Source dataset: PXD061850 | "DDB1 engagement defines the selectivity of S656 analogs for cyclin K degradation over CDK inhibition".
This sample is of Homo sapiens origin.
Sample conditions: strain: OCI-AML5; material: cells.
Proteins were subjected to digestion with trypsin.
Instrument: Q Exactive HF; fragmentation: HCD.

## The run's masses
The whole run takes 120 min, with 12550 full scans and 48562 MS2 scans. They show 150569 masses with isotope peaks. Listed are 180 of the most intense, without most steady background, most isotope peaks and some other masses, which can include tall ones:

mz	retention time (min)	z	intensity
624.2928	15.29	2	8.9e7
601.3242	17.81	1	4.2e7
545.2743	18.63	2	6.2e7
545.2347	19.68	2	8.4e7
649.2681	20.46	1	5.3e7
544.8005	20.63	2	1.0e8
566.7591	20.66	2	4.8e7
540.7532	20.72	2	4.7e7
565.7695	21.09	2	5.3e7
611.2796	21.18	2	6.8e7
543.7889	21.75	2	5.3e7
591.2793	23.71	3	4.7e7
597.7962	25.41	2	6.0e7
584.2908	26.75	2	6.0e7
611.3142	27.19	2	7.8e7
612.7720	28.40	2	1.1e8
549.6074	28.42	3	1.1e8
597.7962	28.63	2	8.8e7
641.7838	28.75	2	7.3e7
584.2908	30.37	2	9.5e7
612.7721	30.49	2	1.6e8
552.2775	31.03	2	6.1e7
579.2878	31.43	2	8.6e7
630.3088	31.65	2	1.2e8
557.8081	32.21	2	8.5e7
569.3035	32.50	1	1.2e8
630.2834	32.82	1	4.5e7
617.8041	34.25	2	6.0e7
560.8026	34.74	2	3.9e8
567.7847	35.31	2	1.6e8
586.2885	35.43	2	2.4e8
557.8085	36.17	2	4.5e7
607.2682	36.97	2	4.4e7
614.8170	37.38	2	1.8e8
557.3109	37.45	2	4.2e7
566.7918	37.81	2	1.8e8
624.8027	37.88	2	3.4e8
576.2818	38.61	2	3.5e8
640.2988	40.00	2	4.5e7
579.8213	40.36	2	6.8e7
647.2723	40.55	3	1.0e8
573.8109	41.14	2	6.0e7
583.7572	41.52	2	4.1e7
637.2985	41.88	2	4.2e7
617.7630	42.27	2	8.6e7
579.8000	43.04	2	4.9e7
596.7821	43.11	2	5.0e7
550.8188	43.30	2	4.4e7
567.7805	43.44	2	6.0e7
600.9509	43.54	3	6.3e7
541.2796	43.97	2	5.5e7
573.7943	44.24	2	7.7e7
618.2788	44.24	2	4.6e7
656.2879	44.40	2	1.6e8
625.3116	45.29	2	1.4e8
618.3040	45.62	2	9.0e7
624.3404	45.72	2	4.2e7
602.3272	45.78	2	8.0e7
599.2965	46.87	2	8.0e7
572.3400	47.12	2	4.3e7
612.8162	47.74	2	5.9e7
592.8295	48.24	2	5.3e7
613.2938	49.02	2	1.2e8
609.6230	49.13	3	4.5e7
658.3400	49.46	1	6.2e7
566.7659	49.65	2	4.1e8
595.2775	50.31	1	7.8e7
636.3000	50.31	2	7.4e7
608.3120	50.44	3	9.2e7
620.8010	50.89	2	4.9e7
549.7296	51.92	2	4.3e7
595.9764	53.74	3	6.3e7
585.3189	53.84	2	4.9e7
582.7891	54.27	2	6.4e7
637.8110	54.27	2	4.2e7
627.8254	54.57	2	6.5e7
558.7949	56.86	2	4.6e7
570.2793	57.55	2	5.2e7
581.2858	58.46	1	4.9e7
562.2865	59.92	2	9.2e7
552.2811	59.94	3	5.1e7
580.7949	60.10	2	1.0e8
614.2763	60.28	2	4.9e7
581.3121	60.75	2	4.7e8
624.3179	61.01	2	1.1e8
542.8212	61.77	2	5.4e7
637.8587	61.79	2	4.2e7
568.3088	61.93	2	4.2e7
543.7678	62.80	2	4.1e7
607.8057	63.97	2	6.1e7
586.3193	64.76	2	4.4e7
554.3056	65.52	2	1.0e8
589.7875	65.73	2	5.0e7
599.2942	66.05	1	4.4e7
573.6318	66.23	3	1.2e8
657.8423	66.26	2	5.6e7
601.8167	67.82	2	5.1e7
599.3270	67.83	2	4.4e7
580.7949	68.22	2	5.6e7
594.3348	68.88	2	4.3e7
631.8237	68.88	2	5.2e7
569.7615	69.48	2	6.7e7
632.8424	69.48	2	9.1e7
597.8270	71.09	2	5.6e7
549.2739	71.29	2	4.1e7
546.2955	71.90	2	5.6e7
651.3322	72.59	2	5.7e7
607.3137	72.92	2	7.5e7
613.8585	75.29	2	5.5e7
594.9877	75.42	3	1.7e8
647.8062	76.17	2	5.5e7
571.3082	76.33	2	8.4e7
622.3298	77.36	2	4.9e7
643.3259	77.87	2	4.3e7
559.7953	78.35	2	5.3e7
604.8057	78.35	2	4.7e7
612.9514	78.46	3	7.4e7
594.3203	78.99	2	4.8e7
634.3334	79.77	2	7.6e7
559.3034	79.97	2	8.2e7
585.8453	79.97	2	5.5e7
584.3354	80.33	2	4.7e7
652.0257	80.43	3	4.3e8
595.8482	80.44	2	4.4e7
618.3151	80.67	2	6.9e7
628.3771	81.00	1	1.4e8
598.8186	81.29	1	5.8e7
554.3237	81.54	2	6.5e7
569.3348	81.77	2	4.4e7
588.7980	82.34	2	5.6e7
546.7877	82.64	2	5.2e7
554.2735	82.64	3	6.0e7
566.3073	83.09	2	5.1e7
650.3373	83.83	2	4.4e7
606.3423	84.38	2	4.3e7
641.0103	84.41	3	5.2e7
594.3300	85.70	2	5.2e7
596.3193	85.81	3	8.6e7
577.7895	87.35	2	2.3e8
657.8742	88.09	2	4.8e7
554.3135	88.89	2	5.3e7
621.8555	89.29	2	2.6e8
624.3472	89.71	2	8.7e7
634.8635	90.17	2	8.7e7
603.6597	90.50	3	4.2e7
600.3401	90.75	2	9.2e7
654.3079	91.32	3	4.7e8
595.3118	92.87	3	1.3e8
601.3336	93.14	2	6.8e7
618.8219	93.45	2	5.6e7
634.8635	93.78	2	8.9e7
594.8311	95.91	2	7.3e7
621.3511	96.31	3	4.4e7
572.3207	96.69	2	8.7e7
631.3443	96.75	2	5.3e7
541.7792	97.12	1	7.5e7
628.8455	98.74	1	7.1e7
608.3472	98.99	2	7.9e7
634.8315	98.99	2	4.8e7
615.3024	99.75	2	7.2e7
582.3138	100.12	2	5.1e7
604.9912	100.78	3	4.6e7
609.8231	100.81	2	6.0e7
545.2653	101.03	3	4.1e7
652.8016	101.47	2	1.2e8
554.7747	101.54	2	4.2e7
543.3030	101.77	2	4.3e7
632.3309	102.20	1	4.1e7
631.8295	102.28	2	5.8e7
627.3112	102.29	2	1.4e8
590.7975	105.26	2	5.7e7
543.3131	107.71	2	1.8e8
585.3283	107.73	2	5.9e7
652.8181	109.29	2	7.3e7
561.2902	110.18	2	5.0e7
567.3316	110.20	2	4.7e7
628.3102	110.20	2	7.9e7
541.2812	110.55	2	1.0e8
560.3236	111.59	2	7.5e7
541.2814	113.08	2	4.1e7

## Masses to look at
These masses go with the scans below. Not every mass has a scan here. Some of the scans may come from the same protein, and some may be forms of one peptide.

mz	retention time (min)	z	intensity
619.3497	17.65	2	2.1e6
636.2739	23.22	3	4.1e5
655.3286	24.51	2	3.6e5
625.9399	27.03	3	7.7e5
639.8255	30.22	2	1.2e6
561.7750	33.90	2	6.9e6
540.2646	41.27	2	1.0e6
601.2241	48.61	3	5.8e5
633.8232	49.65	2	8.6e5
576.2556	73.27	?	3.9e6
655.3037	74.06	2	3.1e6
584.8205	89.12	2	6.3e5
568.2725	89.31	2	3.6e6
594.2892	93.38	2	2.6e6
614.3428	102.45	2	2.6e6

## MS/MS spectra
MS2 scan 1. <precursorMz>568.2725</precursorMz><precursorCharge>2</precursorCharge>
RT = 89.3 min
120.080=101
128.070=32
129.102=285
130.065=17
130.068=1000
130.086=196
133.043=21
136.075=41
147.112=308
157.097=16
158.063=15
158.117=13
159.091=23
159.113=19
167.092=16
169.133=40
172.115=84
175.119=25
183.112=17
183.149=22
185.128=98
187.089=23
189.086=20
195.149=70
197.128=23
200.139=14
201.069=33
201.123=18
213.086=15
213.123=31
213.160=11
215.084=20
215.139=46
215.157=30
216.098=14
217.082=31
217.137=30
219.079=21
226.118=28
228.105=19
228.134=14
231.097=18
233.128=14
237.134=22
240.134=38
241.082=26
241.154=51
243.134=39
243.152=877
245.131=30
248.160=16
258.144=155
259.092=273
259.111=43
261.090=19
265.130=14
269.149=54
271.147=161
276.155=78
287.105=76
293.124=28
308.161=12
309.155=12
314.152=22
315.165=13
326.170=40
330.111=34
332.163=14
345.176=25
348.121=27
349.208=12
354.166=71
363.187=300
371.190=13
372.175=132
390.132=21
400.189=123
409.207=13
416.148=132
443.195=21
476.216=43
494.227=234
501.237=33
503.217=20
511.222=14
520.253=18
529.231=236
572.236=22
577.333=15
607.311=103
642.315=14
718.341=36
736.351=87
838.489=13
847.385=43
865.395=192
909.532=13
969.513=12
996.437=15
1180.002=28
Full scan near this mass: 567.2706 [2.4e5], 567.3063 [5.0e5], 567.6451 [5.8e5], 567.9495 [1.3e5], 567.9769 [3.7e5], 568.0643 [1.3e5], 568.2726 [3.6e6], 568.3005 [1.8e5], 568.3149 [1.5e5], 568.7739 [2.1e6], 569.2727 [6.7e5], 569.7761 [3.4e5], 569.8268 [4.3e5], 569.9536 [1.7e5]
Peptide call: (+26)-LMEEIMSEK
Confidence: very likely, 90%
Other possibilities: n/a
Peaks accounted for: 243.152 is a2; 147.112 is y1; 363.187 is y3; 129.102 is y1-H2O; 259.092 is internal-EE; 529.231 is b4; 494.227 is y4; 130.086 is y1-NH3; 865.395 is y7; 271.147 is b2; 258.144 is y2-H2O; 372.175 is internal-EEI; 400.189 is b3; 607.311 is y5; 736.351 is y6; 276.155 is y2; 354.166 is internal-EEI-H2O; 215.139 is internal-EI-CO; 476.216 is y4-H2O; 847.385 is y7-H2O; 243.134 is internal-EI; 718.341 is y6-H2O; 330.111 is internal-MSE-H2O; 201.069 is internal-MS-H2O; 501.237 is a4; 217.082 is internal-SE; 245.131 is internal-IM; 217.137 is internal-IM-CO; 348.121 is internal-MSE; 241.082 is internal-EE-H2O; 345.176 is y3-H2O; 314.152 is internal-IMS-H2O; 219.079 is internal-MS; 390.132 is internal-MEE; 189.086 is internal-SE-CO; 503.217 is internal-MEEI; 261.090 is internal-ME; 231.097 is internal-EE-CO; 996.437 is y8; 332.163 is internal-IMS; 642.315 is b5; 511.222 is b4-H2O

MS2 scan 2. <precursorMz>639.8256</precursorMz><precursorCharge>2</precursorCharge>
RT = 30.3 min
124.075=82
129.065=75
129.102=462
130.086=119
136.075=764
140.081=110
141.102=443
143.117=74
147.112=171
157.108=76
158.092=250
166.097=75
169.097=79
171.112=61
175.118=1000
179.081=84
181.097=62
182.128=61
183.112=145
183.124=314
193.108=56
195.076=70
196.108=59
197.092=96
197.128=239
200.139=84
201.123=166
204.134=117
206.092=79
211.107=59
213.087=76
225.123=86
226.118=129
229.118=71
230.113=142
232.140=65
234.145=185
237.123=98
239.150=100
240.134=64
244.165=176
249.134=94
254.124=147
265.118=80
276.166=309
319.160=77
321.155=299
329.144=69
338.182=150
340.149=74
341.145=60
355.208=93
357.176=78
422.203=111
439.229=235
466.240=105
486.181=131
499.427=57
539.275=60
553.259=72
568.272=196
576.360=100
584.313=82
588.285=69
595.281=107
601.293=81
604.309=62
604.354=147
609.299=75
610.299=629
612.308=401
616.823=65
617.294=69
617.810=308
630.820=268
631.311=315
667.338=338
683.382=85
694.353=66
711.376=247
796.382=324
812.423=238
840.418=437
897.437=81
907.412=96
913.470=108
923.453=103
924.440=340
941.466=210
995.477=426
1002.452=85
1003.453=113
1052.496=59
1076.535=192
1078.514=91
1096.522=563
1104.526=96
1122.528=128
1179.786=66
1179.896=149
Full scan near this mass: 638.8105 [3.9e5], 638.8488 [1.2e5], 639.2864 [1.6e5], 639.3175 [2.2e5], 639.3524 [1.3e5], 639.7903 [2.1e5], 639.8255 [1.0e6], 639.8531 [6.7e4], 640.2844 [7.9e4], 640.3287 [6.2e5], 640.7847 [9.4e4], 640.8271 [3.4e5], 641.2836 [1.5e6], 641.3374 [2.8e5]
Peptide call: (+26)-RTAQEVETYR
Confidence: very likely, 90%
Other possibilities: n/a
Peaks accounted for: 175.118 is y1; 136.075 is imm(Y); 1096.522 is y9; 840.418 is b7; 995.477 is y8; 612.308 is b5; 924.440 is y7; 667.338 is y5; 796.382 is y6; 631.311 is prec-NH3^2+; 183.124 is b1; 321.155 is y2-NH3; 630.820 is prec-H2O^2+; 158.092 is y1-NH3; 711.376 is b6; 812.423 is a7; 439.229 is y3; 941.466 is b8; 568.272 is y4; 1076.535 is a9; 201.123 is internal-EV-CO; 338.182 is y2; 422.203 is y3-NH3; 913.470 is a8; 595.281 is b5-NH3; 466.240 is b4-NH3; 923.453 is b8-H2O; 237.123 is internal-TY-CO; 907.412 is y7-NH3; 1104.526 is b9; 355.208 is b3; 1078.514 is y9-H2O; 683.382 is a6; 584.313 is a5; 265.118 is internal-TY; 357.176 is internal-QEV; 157.108 is y1-H2O; 229.118 is internal-EV; 329.144 is internal-AQE; 694.353 is b6-NH3; 211.107 is internal-EV-H2O

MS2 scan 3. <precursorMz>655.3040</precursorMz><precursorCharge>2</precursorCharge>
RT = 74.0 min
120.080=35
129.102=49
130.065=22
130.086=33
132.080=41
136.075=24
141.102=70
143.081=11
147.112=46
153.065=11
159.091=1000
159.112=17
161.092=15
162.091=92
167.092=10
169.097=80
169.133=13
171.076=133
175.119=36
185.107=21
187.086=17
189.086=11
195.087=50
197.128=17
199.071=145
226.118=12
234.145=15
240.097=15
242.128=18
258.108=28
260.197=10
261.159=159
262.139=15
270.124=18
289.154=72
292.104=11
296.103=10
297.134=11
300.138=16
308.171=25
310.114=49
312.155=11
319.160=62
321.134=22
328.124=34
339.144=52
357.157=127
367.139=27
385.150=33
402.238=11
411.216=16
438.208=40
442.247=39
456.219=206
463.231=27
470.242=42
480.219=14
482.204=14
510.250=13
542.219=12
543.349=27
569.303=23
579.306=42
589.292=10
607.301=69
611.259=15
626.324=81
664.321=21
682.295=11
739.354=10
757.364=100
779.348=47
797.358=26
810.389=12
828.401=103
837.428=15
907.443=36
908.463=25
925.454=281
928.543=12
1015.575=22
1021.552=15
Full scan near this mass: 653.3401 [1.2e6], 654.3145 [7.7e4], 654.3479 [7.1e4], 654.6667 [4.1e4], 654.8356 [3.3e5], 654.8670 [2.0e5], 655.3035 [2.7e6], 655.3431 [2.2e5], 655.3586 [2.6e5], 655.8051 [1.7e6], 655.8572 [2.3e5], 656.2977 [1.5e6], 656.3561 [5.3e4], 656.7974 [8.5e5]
Peptide call: (+26)-DGWPAMGIHGDK
Confidence: very likely, 85%
Other possibilities: n/a
Peaks accounted for: 159.091 is imm(W); 925.454 is y9; 456.219 is y4; 199.071 is b2; 171.076 is a2; 357.157 is a3; 828.401 is y8; 757.364 is y7; 626.324 is y6; 169.097 is internal-PA; 141.102 is internal-PA-CO; 607.301 is internal-PAMGIH; 319.160 is y3; 195.087 is internal-HG; 310.114 is internal-HGD; 129.102 is y1-H2O; 147.112 is y1; 470.242 is internal-PAMGI; 438.208 is y4-H2O; 907.443 is y9-H2O; 130.086 is y1-NH3; 385.150 is b3; 367.139 is b3-H2O; 463.231 is y9^2+; 308.171 is internal-GIH; 569.303 is y5; 300.138 is internal-PAM; 262.139 is y2; 482.204 is b4; 810.389 is y8-H2O; 167.092 is internal-HG-CO; 739.354 is y7-H2O

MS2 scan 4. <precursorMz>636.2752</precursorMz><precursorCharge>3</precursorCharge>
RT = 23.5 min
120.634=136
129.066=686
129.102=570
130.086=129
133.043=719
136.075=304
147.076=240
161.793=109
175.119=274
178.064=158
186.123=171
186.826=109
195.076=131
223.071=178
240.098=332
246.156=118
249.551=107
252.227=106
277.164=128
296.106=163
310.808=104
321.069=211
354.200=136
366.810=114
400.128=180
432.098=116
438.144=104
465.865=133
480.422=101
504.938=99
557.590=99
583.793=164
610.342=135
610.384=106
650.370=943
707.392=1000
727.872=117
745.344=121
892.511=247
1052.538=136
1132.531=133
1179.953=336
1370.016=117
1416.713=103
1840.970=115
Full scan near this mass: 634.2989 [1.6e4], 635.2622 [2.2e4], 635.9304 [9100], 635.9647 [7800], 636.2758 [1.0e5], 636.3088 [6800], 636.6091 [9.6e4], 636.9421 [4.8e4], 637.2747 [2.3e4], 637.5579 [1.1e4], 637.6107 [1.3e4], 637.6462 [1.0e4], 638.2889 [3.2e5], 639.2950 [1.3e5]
Peptide call: EQC(cam)C(cam)YNC(cam)GKPGH(cam)LAR
Confidence: likely, 70%
Other possibilities: n/a
Peaks accounted for: 707.392 is y6; 133.043 is imm(C(cam)); 240.098 is b2-H2O; 136.075 is imm(Y); 175.119 is y1; 892.511 is y8; 400.128 is b3-H2O; 583.793 is y10^2+; 354.200 is y6^2+; 1052.538 is y9; 610.342 is y5; 277.164 is y4^2+; 745.344 is y12^2+; 246.156 is y2; 438.144 is internal-C(cam)YN

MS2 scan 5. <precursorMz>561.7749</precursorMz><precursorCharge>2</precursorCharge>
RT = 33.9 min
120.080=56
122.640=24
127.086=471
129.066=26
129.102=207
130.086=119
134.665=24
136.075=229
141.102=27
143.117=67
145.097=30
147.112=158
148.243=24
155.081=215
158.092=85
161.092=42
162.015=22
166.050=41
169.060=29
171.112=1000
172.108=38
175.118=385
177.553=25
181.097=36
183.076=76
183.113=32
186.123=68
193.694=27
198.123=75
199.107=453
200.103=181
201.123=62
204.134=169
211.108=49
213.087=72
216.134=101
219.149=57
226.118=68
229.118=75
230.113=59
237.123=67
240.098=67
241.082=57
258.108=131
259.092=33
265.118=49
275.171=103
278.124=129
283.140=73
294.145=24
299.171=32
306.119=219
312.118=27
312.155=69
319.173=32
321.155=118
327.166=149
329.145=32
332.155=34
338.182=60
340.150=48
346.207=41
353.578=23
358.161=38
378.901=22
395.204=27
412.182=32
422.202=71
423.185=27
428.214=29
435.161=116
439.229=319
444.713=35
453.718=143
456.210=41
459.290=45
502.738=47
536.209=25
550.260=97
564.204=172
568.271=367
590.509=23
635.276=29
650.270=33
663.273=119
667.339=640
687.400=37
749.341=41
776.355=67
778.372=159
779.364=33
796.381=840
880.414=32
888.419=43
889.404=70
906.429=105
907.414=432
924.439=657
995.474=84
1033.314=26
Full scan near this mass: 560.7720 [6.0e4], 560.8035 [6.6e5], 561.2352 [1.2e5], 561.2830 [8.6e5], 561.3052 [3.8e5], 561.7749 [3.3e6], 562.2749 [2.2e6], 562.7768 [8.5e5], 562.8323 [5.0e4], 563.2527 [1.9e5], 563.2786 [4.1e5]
Compared with scan 2, the neutral mass is about 156.10 Da lighter. The peaks in common include that scan's y1, y2, y3, y4, y5, y6, y7 and y8. Shifted by that mass: that scan's b3 to 199.107 (b2 here), b5 to 456.210 (b4 here).
Peptide call: (+26)-TAQEVETYR
Confidence: very likely, 85%
Other possibilities: n/a
Peaks accounted for: 171.112 is a2; 796.381 is y6; 924.439 is y7; 667.339 is y5; 199.107 is b2; 907.414 is y7-NH3; 175.118 is y1; 568.271 is y4; 439.229 is y3; 136.075 is imm(Y); 200.103 is internal-AQ; 778.372 is y6-H2O; 327.166 is b3; 453.718 is y7-H2O^2+; 258.108 is internal-QE; 321.155 is y2-NH3; 906.429 is y7-H2O; 550.260 is y4-H2O; 158.092 is y1-NH3; 995.474 is y8; 229.118 is internal-EV; 422.202 is y3-NH3; 240.098 is internal-QE-H2O; 237.123 is internal-TY-CO; 201.123 is internal-EV-CO; 338.182 is y2; 230.113 is internal-QE-CO; 211.108 is internal-EV-H2O; 265.118 is internal-TY; 340.150 is internal-EVE-H2O; 456.210 is b4; 358.161 is internal-EVE; 172.108 is internal-AQ-CO; 181.097 is b2-H2O; 329.145 is internal-AQE; 299.171 is a3; 428.214 is a4

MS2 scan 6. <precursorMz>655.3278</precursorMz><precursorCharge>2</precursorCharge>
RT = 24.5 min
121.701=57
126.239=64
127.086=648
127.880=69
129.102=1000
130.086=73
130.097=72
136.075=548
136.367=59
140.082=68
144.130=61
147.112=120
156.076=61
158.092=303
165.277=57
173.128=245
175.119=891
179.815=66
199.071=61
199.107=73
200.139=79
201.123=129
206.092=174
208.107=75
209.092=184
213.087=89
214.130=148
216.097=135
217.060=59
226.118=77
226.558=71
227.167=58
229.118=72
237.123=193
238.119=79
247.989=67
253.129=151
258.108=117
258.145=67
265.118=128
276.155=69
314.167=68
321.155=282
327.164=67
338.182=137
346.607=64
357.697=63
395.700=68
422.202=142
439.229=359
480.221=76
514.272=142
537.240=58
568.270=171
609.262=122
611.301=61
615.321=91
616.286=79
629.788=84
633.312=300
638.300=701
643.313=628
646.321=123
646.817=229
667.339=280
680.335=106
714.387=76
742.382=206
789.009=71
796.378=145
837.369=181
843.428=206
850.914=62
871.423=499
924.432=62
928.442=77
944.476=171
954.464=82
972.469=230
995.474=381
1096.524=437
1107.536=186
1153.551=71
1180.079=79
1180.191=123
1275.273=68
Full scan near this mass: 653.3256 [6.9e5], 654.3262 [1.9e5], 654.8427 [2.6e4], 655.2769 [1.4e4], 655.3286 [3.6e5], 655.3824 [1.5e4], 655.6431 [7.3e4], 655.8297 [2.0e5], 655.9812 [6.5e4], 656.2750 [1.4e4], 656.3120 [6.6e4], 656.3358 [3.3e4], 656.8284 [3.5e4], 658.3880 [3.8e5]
Against scan 2, the neutral mass is about 31.00 Da heavier. Recurring here: scan 2's y2, y3, y4, y5, y6, y7, y8 and y9. Moved by the same mass: that scan's b1 to 214.130, b5 to 643.313, b6 to 742.382, b7 to 871.423, b8 to 972.469.
Peptide call: (cam)-RTAQEVETYR
Confidence: very likely, 90%
Other possibilities: n/a
Peaks accounted for: 175.119 is y1; 643.313 is b5; 136.075 is imm(Y); 871.423 is b7; 1096.524 is y9; 995.474 is y8; 439.229 is y3; 158.092 is y1-NH3; 321.155 is y2-NH3; 667.339 is y5; 972.469 is b8; 646.817 is prec-NH3^2+; 742.382 is b6; 843.428 is a7; 237.123 is internal-TY-CO; 568.270 is y4; 944.476 is a8; 214.130 is b1; 796.378 is y6; 422.202 is y3-NH3; 514.272 is b4; 338.182 is y2; 201.123 is internal-EV-CO; 265.118 is internal-TY; 646.321 is prec-H2O^2+; 258.108 is internal-QE; 615.321 is a5; 954.464 is b8-H2O; 714.387 is a6; 229.118 is internal-EV; 924.432 is y7

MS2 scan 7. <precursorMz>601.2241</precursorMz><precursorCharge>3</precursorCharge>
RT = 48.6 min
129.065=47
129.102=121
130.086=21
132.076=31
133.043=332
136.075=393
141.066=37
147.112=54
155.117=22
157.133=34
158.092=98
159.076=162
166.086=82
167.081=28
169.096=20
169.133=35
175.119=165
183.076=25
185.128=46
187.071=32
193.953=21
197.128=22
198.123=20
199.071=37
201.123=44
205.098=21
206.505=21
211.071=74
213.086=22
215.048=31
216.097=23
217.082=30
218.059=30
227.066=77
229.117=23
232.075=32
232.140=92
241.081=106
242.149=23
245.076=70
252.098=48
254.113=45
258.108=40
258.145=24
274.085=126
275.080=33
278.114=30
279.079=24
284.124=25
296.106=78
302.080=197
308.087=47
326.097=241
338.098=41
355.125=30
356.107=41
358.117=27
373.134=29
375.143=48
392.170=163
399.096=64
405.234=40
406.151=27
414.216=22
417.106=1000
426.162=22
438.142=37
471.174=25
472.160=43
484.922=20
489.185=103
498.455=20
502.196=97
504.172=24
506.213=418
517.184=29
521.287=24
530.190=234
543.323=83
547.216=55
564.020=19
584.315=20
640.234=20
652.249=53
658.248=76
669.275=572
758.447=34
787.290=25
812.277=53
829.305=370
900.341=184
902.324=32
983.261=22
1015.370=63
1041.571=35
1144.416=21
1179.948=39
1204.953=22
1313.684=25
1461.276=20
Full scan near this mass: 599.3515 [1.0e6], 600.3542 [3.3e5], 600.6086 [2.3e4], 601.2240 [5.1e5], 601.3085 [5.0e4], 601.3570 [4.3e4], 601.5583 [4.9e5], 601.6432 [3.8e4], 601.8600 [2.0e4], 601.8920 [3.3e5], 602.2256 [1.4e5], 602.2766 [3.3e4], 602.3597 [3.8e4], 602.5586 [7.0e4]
Peptide call: (+26)-DC(cam)DLQEDAC(cam)YNC(cam)GR
Confidence: very likely, 90%
Other possibilities: n/a
Peaks accounted for: 417.106 is b3; 669.275 is y5; 506.213 is y4; 136.075 is imm(Y); 829.305 is y6; 133.043 is imm(C(cam)); 530.190 is b4; 302.080 is b2; 900.341 is y7; 175.119 is y1; 392.170 is y3; 159.076 is internal-DA-CO; 274.085 is a2; 489.185 is y4-NH3; 158.092 is y1-NH3; 502.196 is a4; 232.140 is y2; 227.066 is internal-ED-H2O; 658.248 is b5; 245.076 is internal-ED; 399.096 is b3-H2O; 1015.370 is y8; 652.249 is y5-NH3; 812.277 is y6-NH3; 375.143 is y3-NH3; 201.123 is internal-DL-CO; 258.108 is internal-QE; 438.142 is internal-C(cam)YN; 275.080 is internal-NC(cam); 902.324 is b7; 187.071 is internal-DA; 232.075 is internal-AC(cam); 217.082 is internal-ED-CO; 355.125 is internal-QED-H2O; 278.114 is internal-YN; 218.059 is internal-C(cam)G; 373.134 is internal-QED; 787.290 is b6; 242.149 is internal-LQ; 229.117 is internal-DL; 1144.416 is y9; 640.234 is b5-H2O

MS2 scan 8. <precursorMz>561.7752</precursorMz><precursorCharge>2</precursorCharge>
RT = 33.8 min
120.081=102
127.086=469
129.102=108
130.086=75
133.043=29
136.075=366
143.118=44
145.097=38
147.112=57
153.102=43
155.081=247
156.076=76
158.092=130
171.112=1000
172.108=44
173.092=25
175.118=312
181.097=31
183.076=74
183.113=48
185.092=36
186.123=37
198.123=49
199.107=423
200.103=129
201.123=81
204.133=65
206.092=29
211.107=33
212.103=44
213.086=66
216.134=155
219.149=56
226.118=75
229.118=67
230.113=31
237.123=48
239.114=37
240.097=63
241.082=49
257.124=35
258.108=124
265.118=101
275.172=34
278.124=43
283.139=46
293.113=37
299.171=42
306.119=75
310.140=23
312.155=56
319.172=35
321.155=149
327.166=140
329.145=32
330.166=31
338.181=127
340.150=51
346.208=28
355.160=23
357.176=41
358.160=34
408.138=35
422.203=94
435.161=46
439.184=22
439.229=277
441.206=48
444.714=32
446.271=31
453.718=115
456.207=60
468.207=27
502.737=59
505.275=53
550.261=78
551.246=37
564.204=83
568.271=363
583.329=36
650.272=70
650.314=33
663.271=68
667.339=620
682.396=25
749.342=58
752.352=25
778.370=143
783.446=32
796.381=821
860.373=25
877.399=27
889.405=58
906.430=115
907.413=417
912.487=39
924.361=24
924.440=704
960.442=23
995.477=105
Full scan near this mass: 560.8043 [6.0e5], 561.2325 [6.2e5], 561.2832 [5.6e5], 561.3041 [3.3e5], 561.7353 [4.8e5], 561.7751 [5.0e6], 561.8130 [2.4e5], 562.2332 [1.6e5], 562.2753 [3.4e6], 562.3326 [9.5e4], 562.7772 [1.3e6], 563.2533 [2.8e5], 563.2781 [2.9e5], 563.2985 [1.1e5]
The same precursor as scan 5 and at about the same time. Shared peaks include scan 5's y1, y2, y3, y4, y5, y6, y7 and y8.
Peptide call: (+26)-TAQEVETYR
Confidence: very likely, 85%
Other possibilities: n/a
Peaks accounted for: 171.112 is a2; 796.381 is y6; 924.440 is y7; 667.339 is y5; 199.107 is b2; 907.413 is y7-NH3; 136.075 is imm(Y); 568.271 is y4; 175.118 is y1; 439.229 is y3; 321.155 is y2-NH3; 778.370 is y6-H2O; 327.166 is b3; 158.092 is y1-NH3; 200.103 is internal-AQ; 338.181 is y2; 258.108 is internal-QE; 453.718 is y7-H2O^2+; 906.430 is y7-H2O; 995.477 is y8; 265.118 is internal-TY; 422.203 is y3-NH3; 201.123 is internal-EV-CO; 550.261 is y4-H2O; 229.118 is internal-EV; 240.097 is internal-QE-H2O; 456.207 is b4; 312.155 is internal-VET-H2O; 340.150 is internal-EVE-H2O; 237.123 is internal-TY-CO; 172.108 is internal-AQ-CO; 299.171 is a3; 357.176 is internal-QEV; 551.246 is y4-NH3; 358.160 is internal-EVE; 211.107 is internal-EV-H2O; 650.314 is y5-NH3; 329.145 is internal-AQE; 181.097 is b2-H2O; 230.113 is internal-QE-CO; 330.166 is internal-VET; 310.140 is b3-NH3; 439.184 is b4-NH3

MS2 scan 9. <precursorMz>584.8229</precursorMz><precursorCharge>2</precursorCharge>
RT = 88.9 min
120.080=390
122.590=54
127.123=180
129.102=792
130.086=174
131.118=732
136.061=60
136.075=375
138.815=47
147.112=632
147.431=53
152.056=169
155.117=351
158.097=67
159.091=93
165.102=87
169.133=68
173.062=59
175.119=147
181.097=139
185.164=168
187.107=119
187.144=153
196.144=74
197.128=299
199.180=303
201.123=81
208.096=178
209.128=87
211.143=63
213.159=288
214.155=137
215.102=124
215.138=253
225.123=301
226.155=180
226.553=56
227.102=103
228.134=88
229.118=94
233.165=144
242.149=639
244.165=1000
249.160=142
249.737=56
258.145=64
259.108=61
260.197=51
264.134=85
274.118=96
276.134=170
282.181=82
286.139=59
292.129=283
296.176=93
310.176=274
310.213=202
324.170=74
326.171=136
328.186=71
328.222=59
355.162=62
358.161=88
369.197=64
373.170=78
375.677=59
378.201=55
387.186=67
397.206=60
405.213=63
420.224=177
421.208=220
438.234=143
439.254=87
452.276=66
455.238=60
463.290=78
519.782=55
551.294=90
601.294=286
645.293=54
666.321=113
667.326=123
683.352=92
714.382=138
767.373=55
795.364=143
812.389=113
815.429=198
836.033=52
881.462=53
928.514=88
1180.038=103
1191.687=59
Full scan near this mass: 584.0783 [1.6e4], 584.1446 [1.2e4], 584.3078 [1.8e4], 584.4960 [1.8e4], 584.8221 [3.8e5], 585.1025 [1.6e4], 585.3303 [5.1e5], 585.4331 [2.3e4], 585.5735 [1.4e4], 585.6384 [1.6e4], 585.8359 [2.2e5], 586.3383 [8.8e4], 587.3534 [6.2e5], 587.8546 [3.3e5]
Peptide call: (+26)-KWNLDELPK
Confidence: very likely, 85%
Other possibilities: n/a
Peaks accounted for: 244.165 is y2; 129.102 is y1-H2O; 147.112 is y1; 155.117 is b1; 127.123 is a1; 226.155 is y2-H2O; 130.086 is y1-NH3; 795.364 is b6-NH3; 666.321 is b5-NH3; 812.389 is b6; 159.091 is imm(W); 683.352 is b5; 551.294 is b4-NH3; 358.161 is internal-LDE; 324.170 is b2-NH3; 455.238 is b3

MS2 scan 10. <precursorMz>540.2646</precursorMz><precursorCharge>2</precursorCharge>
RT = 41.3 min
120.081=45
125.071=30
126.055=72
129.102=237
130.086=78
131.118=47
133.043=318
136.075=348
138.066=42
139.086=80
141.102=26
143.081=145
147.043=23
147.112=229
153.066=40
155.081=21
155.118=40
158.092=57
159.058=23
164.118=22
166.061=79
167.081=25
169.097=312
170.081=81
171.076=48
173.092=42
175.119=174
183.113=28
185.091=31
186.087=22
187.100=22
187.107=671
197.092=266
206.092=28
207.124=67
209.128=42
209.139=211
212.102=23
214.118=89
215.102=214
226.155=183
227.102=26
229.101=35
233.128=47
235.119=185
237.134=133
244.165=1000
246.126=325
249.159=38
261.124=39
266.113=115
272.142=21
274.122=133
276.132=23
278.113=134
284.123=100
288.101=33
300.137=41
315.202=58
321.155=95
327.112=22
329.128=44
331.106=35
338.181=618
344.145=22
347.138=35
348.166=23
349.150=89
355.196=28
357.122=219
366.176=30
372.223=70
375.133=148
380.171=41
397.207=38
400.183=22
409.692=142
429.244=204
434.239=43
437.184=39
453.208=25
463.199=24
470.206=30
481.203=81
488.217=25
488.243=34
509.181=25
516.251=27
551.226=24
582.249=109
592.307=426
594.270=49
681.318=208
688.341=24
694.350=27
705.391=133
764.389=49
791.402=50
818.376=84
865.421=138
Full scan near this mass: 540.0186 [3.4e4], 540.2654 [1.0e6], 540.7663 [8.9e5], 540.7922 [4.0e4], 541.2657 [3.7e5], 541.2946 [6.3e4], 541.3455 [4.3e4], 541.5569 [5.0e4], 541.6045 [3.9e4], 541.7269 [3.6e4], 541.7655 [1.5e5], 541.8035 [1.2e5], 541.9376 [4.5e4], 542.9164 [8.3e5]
Peptide call: (+26)-STC(cam)IYGGAPK
Confidence: very likely, 85%
Other possibilities: n/a
Peaks accounted for: 244.165 is y2; 187.107 is a2; 592.307 is y6; 136.075 is imm(Y); 246.126 is internal-C(cam)I-CO; 133.043 is imm(C(cam)); 169.097 is internal-AP; 197.092 is b2-H2O; 129.102 is y1-H2O; 147.112 is y1; 357.122 is b3-H2O; 215.102 is b2; 429.244 is y5; 226.155 is y2-H2O; 375.133 is b3; 865.421 is y8; 278.113 is internal-YGG; 274.122 is internal-C(cam)I; 705.391 is y7; 349.150 is internal-YGGA; 130.086 is y1-NH3; 372.223 is y4; 315.202 is y3; 437.184 is internal-C(cam)IY; 347.138 is a3; 470.206 is b4-H2O; 355.196 is y4-NH3; 141.102 is internal-AP-CO; 488.217 is b4; 186.087 is internal-GGA

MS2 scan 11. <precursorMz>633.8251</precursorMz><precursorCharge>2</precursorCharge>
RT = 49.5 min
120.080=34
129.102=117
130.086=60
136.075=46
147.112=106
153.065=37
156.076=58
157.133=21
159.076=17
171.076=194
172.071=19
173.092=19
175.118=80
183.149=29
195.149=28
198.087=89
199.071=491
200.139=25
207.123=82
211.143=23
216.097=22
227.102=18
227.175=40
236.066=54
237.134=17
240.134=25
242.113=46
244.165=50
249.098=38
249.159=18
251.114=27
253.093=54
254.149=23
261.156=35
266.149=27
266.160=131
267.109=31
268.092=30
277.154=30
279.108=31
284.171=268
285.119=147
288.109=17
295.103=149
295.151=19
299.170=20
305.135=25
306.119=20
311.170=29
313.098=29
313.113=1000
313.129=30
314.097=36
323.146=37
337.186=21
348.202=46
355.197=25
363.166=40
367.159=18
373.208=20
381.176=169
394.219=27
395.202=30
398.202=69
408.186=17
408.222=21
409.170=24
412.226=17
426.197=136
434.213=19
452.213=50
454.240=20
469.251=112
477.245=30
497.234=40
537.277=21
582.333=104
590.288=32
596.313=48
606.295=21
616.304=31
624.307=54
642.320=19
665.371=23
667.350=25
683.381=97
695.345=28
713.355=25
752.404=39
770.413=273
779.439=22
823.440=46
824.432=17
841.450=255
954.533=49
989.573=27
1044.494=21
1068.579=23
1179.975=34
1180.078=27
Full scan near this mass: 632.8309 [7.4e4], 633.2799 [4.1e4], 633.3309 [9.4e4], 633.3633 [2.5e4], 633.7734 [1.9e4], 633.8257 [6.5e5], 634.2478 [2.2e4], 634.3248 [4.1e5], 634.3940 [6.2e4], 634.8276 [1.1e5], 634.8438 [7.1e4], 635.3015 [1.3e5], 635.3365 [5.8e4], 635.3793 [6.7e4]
Peptide call: (+26)-DGNLASTLGQHK
Confidence: very likely, 85%
Other possibilities: n/a
Peaks accounted for: 313.113 is b3; 199.071 is b2; 770.413 is y7; 284.171 is y2; 841.450 is y8; 171.076 is a2; 295.103 is b3-H2O; 285.119 is a3; 426.197 is b4; 266.160 is y2-H2O; 129.102 is y1-H2O; 469.251 is y4; 147.112 is y1; 582.333 is y5; 683.381 is y6; 398.202 is a4; 130.086 is y1-NH3; 954.533 is y9; 823.440 is y8-H2O; 497.234 is b5; 752.404 is y7-H2O; 323.146 is internal-GQH; 395.202 is y3-NH3; 394.219 is y3-H2O; 409.170 is b4-NH3; 1068.579 is y10; 665.371 is y6-H2O; 299.170 is internal-NLA; 373.208 is internal-LAST; 172.071 is internal-GN; 408.186 is b4-H2O; 159.076 is internal-AS; 824.432 is y8-NH3; 412.226 is y3

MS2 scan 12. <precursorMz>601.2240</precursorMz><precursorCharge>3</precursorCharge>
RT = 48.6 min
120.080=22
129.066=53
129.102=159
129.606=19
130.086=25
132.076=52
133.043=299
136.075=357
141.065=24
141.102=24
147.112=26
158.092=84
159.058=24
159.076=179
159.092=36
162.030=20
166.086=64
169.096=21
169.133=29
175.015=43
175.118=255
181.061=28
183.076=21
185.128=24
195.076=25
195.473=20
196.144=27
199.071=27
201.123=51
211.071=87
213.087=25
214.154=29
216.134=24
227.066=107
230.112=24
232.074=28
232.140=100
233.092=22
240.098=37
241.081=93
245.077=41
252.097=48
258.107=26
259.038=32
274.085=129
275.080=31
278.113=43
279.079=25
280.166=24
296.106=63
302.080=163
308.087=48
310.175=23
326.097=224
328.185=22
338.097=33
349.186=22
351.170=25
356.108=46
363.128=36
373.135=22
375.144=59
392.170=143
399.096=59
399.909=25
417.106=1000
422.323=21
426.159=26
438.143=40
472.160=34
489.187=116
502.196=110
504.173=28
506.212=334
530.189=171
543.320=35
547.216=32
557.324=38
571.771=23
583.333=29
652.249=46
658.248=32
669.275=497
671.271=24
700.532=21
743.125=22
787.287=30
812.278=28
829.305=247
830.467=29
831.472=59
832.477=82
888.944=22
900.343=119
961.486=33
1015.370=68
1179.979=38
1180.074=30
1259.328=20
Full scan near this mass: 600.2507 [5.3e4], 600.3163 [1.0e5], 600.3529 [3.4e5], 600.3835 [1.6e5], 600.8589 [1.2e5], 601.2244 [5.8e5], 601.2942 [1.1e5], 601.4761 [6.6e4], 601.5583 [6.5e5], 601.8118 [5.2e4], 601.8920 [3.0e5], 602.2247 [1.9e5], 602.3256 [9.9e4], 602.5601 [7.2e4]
Same precursor as scan 7 and at about the same time. Shared peaks include scan 7's y1, y2, y3, y4, y5, y6, y7 and y8.
Peptide call: (+26)-DC(cam)DLQEDAC(cam)YNC(cam)GR
Confidence: very likely, 90%
Other possibilities: n/a
Peaks accounted for: 417.106 is b3; 669.275 is y5; 136.075 is imm(Y); 506.212 is y4; 133.043 is imm(C(cam)); 175.118 is y1; 829.305 is y6; 530.189 is b4; 302.080 is b2; 392.170 is y3; 274.085 is a2; 900.343 is y7; 489.187 is y4-NH3; 502.196 is a4; 227.066 is internal-ED-H2O; 232.140 is y2; 158.092 is y1-NH3; 1015.370 is y8; 375.144 is y3-NH3; 399.096 is b3-H2O; 652.249 is y5-NH3; 278.113 is internal-YN; 245.077 is internal-ED; 438.143 is internal-C(cam)YN; 240.098 is internal-QE-H2O; 658.248 is b5; 275.080 is internal-NC(cam); 787.287 is b6; 812.278 is y6-NH3; 232.074 is internal-AC(cam); 258.107 is internal-QE; 230.112 is internal-QE-CO; 373.135 is internal-QED

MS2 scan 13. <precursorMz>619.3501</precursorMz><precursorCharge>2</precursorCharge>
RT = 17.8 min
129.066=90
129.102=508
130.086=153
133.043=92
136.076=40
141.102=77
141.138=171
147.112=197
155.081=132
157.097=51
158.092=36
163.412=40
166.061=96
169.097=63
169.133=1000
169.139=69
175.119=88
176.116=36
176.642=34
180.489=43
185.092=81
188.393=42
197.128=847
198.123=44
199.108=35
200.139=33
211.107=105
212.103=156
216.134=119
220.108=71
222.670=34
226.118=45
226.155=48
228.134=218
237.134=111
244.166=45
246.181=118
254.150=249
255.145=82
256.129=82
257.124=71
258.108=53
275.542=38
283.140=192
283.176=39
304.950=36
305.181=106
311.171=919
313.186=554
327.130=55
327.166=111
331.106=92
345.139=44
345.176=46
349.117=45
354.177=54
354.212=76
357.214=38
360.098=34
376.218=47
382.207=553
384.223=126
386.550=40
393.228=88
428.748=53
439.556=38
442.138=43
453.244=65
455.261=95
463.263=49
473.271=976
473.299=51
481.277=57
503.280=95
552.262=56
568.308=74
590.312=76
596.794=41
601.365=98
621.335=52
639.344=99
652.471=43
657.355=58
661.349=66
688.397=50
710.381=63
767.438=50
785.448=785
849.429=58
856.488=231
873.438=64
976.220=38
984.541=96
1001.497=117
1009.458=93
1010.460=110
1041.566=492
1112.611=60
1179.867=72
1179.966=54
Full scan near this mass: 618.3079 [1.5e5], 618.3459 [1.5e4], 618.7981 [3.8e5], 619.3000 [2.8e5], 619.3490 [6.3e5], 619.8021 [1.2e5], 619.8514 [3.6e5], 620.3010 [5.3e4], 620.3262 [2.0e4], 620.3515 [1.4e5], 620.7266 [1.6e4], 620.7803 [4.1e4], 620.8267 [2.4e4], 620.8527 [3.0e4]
Peptide call: (+26)-VAGGAAPSKPASAK
Confidence: very likely, 90%
Other possibilities: n/a
Peaks accounted for: 169.133 is a2; 473.271 is y5; 311.171 is b4; 197.128 is b2; 785.448 is y8; 313.186 is internal-PSK; 382.207 is b5; 129.102 is y1-H2O; 1041.566 is y12; 254.150 is b3; 856.488 is y9; 147.112 is y1; 130.086 is y1-NH3; 384.223 is y8-H2O^2+; 216.134 is internal-SK; 327.166 is internal-AAPS; 305.181 is y3; 601.365 is y6; 984.541 is y11; 455.261 is y5-H2O; 129.066 is internal-AG; 393.228 is y8^2+; 256.129 is internal-APS; 185.092 is internal-PS; 141.102 is internal-AP-CO; 354.212 is a5; 568.308 is internal-PSKPAS; 257.124 is internal-AGGA; 453.244 is b6; 169.097 is internal-AP; 1112.611 is y13; 481.277 is internal-PSKPA; 428.748 is y9^2+; 157.097 is internal-PS-CO; 767.438 is y8-H2O; 688.397 is y7; 226.155 is a3; 376.218 is y4; 198.123 is internal-SK-H2O; 283.176 is a4; 200.139 is y2-H2O

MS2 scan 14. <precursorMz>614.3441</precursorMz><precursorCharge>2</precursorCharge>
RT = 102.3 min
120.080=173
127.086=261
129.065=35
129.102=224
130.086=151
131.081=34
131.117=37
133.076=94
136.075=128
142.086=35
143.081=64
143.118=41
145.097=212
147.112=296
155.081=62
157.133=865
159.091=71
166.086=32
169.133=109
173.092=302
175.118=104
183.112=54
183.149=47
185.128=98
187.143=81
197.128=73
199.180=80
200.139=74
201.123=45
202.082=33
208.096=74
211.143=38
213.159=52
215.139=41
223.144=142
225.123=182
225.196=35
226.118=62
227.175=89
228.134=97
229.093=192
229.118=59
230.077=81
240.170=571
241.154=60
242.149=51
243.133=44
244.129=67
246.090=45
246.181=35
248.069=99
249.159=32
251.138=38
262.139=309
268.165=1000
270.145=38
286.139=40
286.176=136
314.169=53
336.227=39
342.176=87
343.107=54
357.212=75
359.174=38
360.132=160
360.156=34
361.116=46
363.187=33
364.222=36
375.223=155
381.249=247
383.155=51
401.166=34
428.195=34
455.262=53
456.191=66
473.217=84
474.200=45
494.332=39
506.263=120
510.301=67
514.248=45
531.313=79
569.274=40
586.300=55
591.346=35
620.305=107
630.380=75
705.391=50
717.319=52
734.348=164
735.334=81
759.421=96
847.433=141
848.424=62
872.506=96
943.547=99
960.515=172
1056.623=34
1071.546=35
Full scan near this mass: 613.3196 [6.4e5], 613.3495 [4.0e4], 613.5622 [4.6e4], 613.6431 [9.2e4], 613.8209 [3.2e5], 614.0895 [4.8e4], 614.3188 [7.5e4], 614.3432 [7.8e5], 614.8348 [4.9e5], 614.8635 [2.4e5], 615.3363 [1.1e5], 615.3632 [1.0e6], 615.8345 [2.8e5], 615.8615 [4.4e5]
Peptide call: (+26)-IQLINNMLDK
Confidence: very likely, 85%
Other possibilities: n/a
Peaks accounted for: 268.165 is b2; 240.170 is a2; 262.139 is y2; 147.112 is y1; 381.249 is b3; 129.102 is y1-H2O; 960.515 is y8; 734.348 is y6; 360.132 is internal-NNM; 375.223 is y3; 130.086 is y1-NH3; 847.433 is y7; 506.263 is y4; 620.305 is y5; 342.176 is internal-INN; 473.217 is internal-INNM; 357.212 is y3-H2O; 244.129 is y2-H2O; 455.262 is internal-LINN; 717.319 is y6-NH3; 705.391 is b6-NH3; 474.200 is internal-NMLD; 494.332 is b4; 359.174 is internal-NML; 251.138 is b2-NH3; 364.222 is b3-NH3; 1071.546 is y9-NH3; 591.346 is b5-NH3; 360.156 is internal-MLD

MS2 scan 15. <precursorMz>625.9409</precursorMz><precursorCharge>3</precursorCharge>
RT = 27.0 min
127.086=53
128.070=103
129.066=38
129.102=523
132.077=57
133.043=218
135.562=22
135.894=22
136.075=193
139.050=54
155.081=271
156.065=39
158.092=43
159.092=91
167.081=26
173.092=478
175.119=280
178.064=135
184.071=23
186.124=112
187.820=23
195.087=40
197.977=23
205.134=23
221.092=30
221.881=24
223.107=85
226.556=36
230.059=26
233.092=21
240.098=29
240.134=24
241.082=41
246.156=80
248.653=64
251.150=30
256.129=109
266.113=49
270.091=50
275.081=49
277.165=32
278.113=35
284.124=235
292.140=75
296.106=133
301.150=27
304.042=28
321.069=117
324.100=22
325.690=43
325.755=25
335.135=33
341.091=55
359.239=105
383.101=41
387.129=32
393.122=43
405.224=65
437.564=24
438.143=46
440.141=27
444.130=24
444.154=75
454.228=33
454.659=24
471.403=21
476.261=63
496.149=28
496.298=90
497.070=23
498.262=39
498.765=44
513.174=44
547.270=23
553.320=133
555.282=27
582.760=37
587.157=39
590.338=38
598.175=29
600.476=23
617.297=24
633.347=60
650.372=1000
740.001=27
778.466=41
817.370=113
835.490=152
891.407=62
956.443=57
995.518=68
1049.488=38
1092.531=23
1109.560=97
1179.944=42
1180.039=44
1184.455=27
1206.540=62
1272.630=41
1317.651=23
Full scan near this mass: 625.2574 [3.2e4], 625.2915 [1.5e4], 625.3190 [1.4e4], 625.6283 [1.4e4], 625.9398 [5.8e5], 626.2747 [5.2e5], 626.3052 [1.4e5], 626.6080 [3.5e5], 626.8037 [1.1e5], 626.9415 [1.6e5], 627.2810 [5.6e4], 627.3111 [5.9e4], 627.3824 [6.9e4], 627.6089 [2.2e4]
Peptide call: (+26)-EQC(cam)C(cam)YNC(cam)GKPGHLAR
Confidence: very likely, 90%
Other possibilities: n/a
Peaks accounted for: 650.372 is y6; 175.119 is y1; 155.081 is internal-PG; 284.124 is b2; 133.043 is imm(C(cam)); 136.075 is imm(Y); 835.490 is y8; 296.106 is internal-C(cam)Y-CO; 553.320 is y5; 321.069 is internal-C(cam)C(cam); 186.124 is internal-GK; 256.129 is a2; 359.239 is y3; 128.070 is a1; 1109.560 is y10; 496.298 is y4; 246.156 is y2; 444.154 is b3; 292.140 is internal-PGH; 995.518 is y9; 405.224 is internal-PGHL; 248.653 is y4^2+; 476.261 is internal-PGHLA; 633.347 is y6-NH3; 127.086 is internal-PG-CO; 266.113 is b2-H2O; 275.081 is internal-NC(cam); 438.143 is internal-C(cam)YN; 498.765 is y9^2+ isotope; 158.092 is y1-NH3; 325.690 is y6^2+; 778.466 is y7; 1272.630 is y11; 195.087 is internal-GH; 156.065 is b1; 587.157 is b4-NH3; 498.262 is y9^2+; 278.113 is internal-YN; 277.165 is y5^2+; 251.150 is internal-HL; 598.175 is internal-C(cam)C(cam)YN; 555.282 is y10^2+; 1092.531 is y10-NH3; 324.100 is internal-C(cam)Y

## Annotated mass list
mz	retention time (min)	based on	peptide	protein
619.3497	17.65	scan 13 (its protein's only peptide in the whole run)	(+26)-VAGGAAPSKPASAK	NOLC1 (rests on one peptide)
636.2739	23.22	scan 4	EQC(cam)C(cam)YNC(cam)GKPGH(cam)LAR (uncertain)	CNBP, if the peptide is right
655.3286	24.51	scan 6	(cam)-RTAQEVETYR	DDX5
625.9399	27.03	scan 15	(+26)-EQC(cam)C(cam)YNC(cam)GKPGHLAR	CNBP
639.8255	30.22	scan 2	(+26)-RTAQEVETYR	DDX5
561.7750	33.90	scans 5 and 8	(+26)-TAQEVETYR	DDX5
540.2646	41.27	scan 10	(+26)-STC(cam)IYGGAPK	DDX5 (or a close relative)
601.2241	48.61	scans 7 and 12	(+26)-DC(cam)DLQEDAC(cam)YNC(cam)GR	CNBP
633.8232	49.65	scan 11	(+26)-DGNLASTLGQHK	TBL1XR1 (or a close relative)
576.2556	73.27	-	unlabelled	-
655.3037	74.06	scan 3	(+26)-DGWPAMGIHGDK	DDX5
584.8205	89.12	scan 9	(+26)-KWNLDELPK	DDX5
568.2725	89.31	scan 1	(+26)-LMEEIMSEK	DDX5
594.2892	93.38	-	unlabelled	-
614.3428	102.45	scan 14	(+26)-IQLINNMLDK	PGK1

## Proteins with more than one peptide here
- Scans 1, 2, 3, 5, 6, 8, 9 and 10: 6 peptides of Probable ATP-dependent RNA helicase DDX5 (DDX5, P17844). These scans cover residues 45-53, 68-77, 198-207, 332-340 and 364-375 of its 614 residues. 1 of the peptides could also come from a close relative.
- Scans 7, 12 and 15: 2 peptides of CCHC-type zinc finger nucleic acid binding protein (CNBP, P62633). These scans cover residues 66-79 and 95-109 of its 177 residues. Scan 4 may belong here too.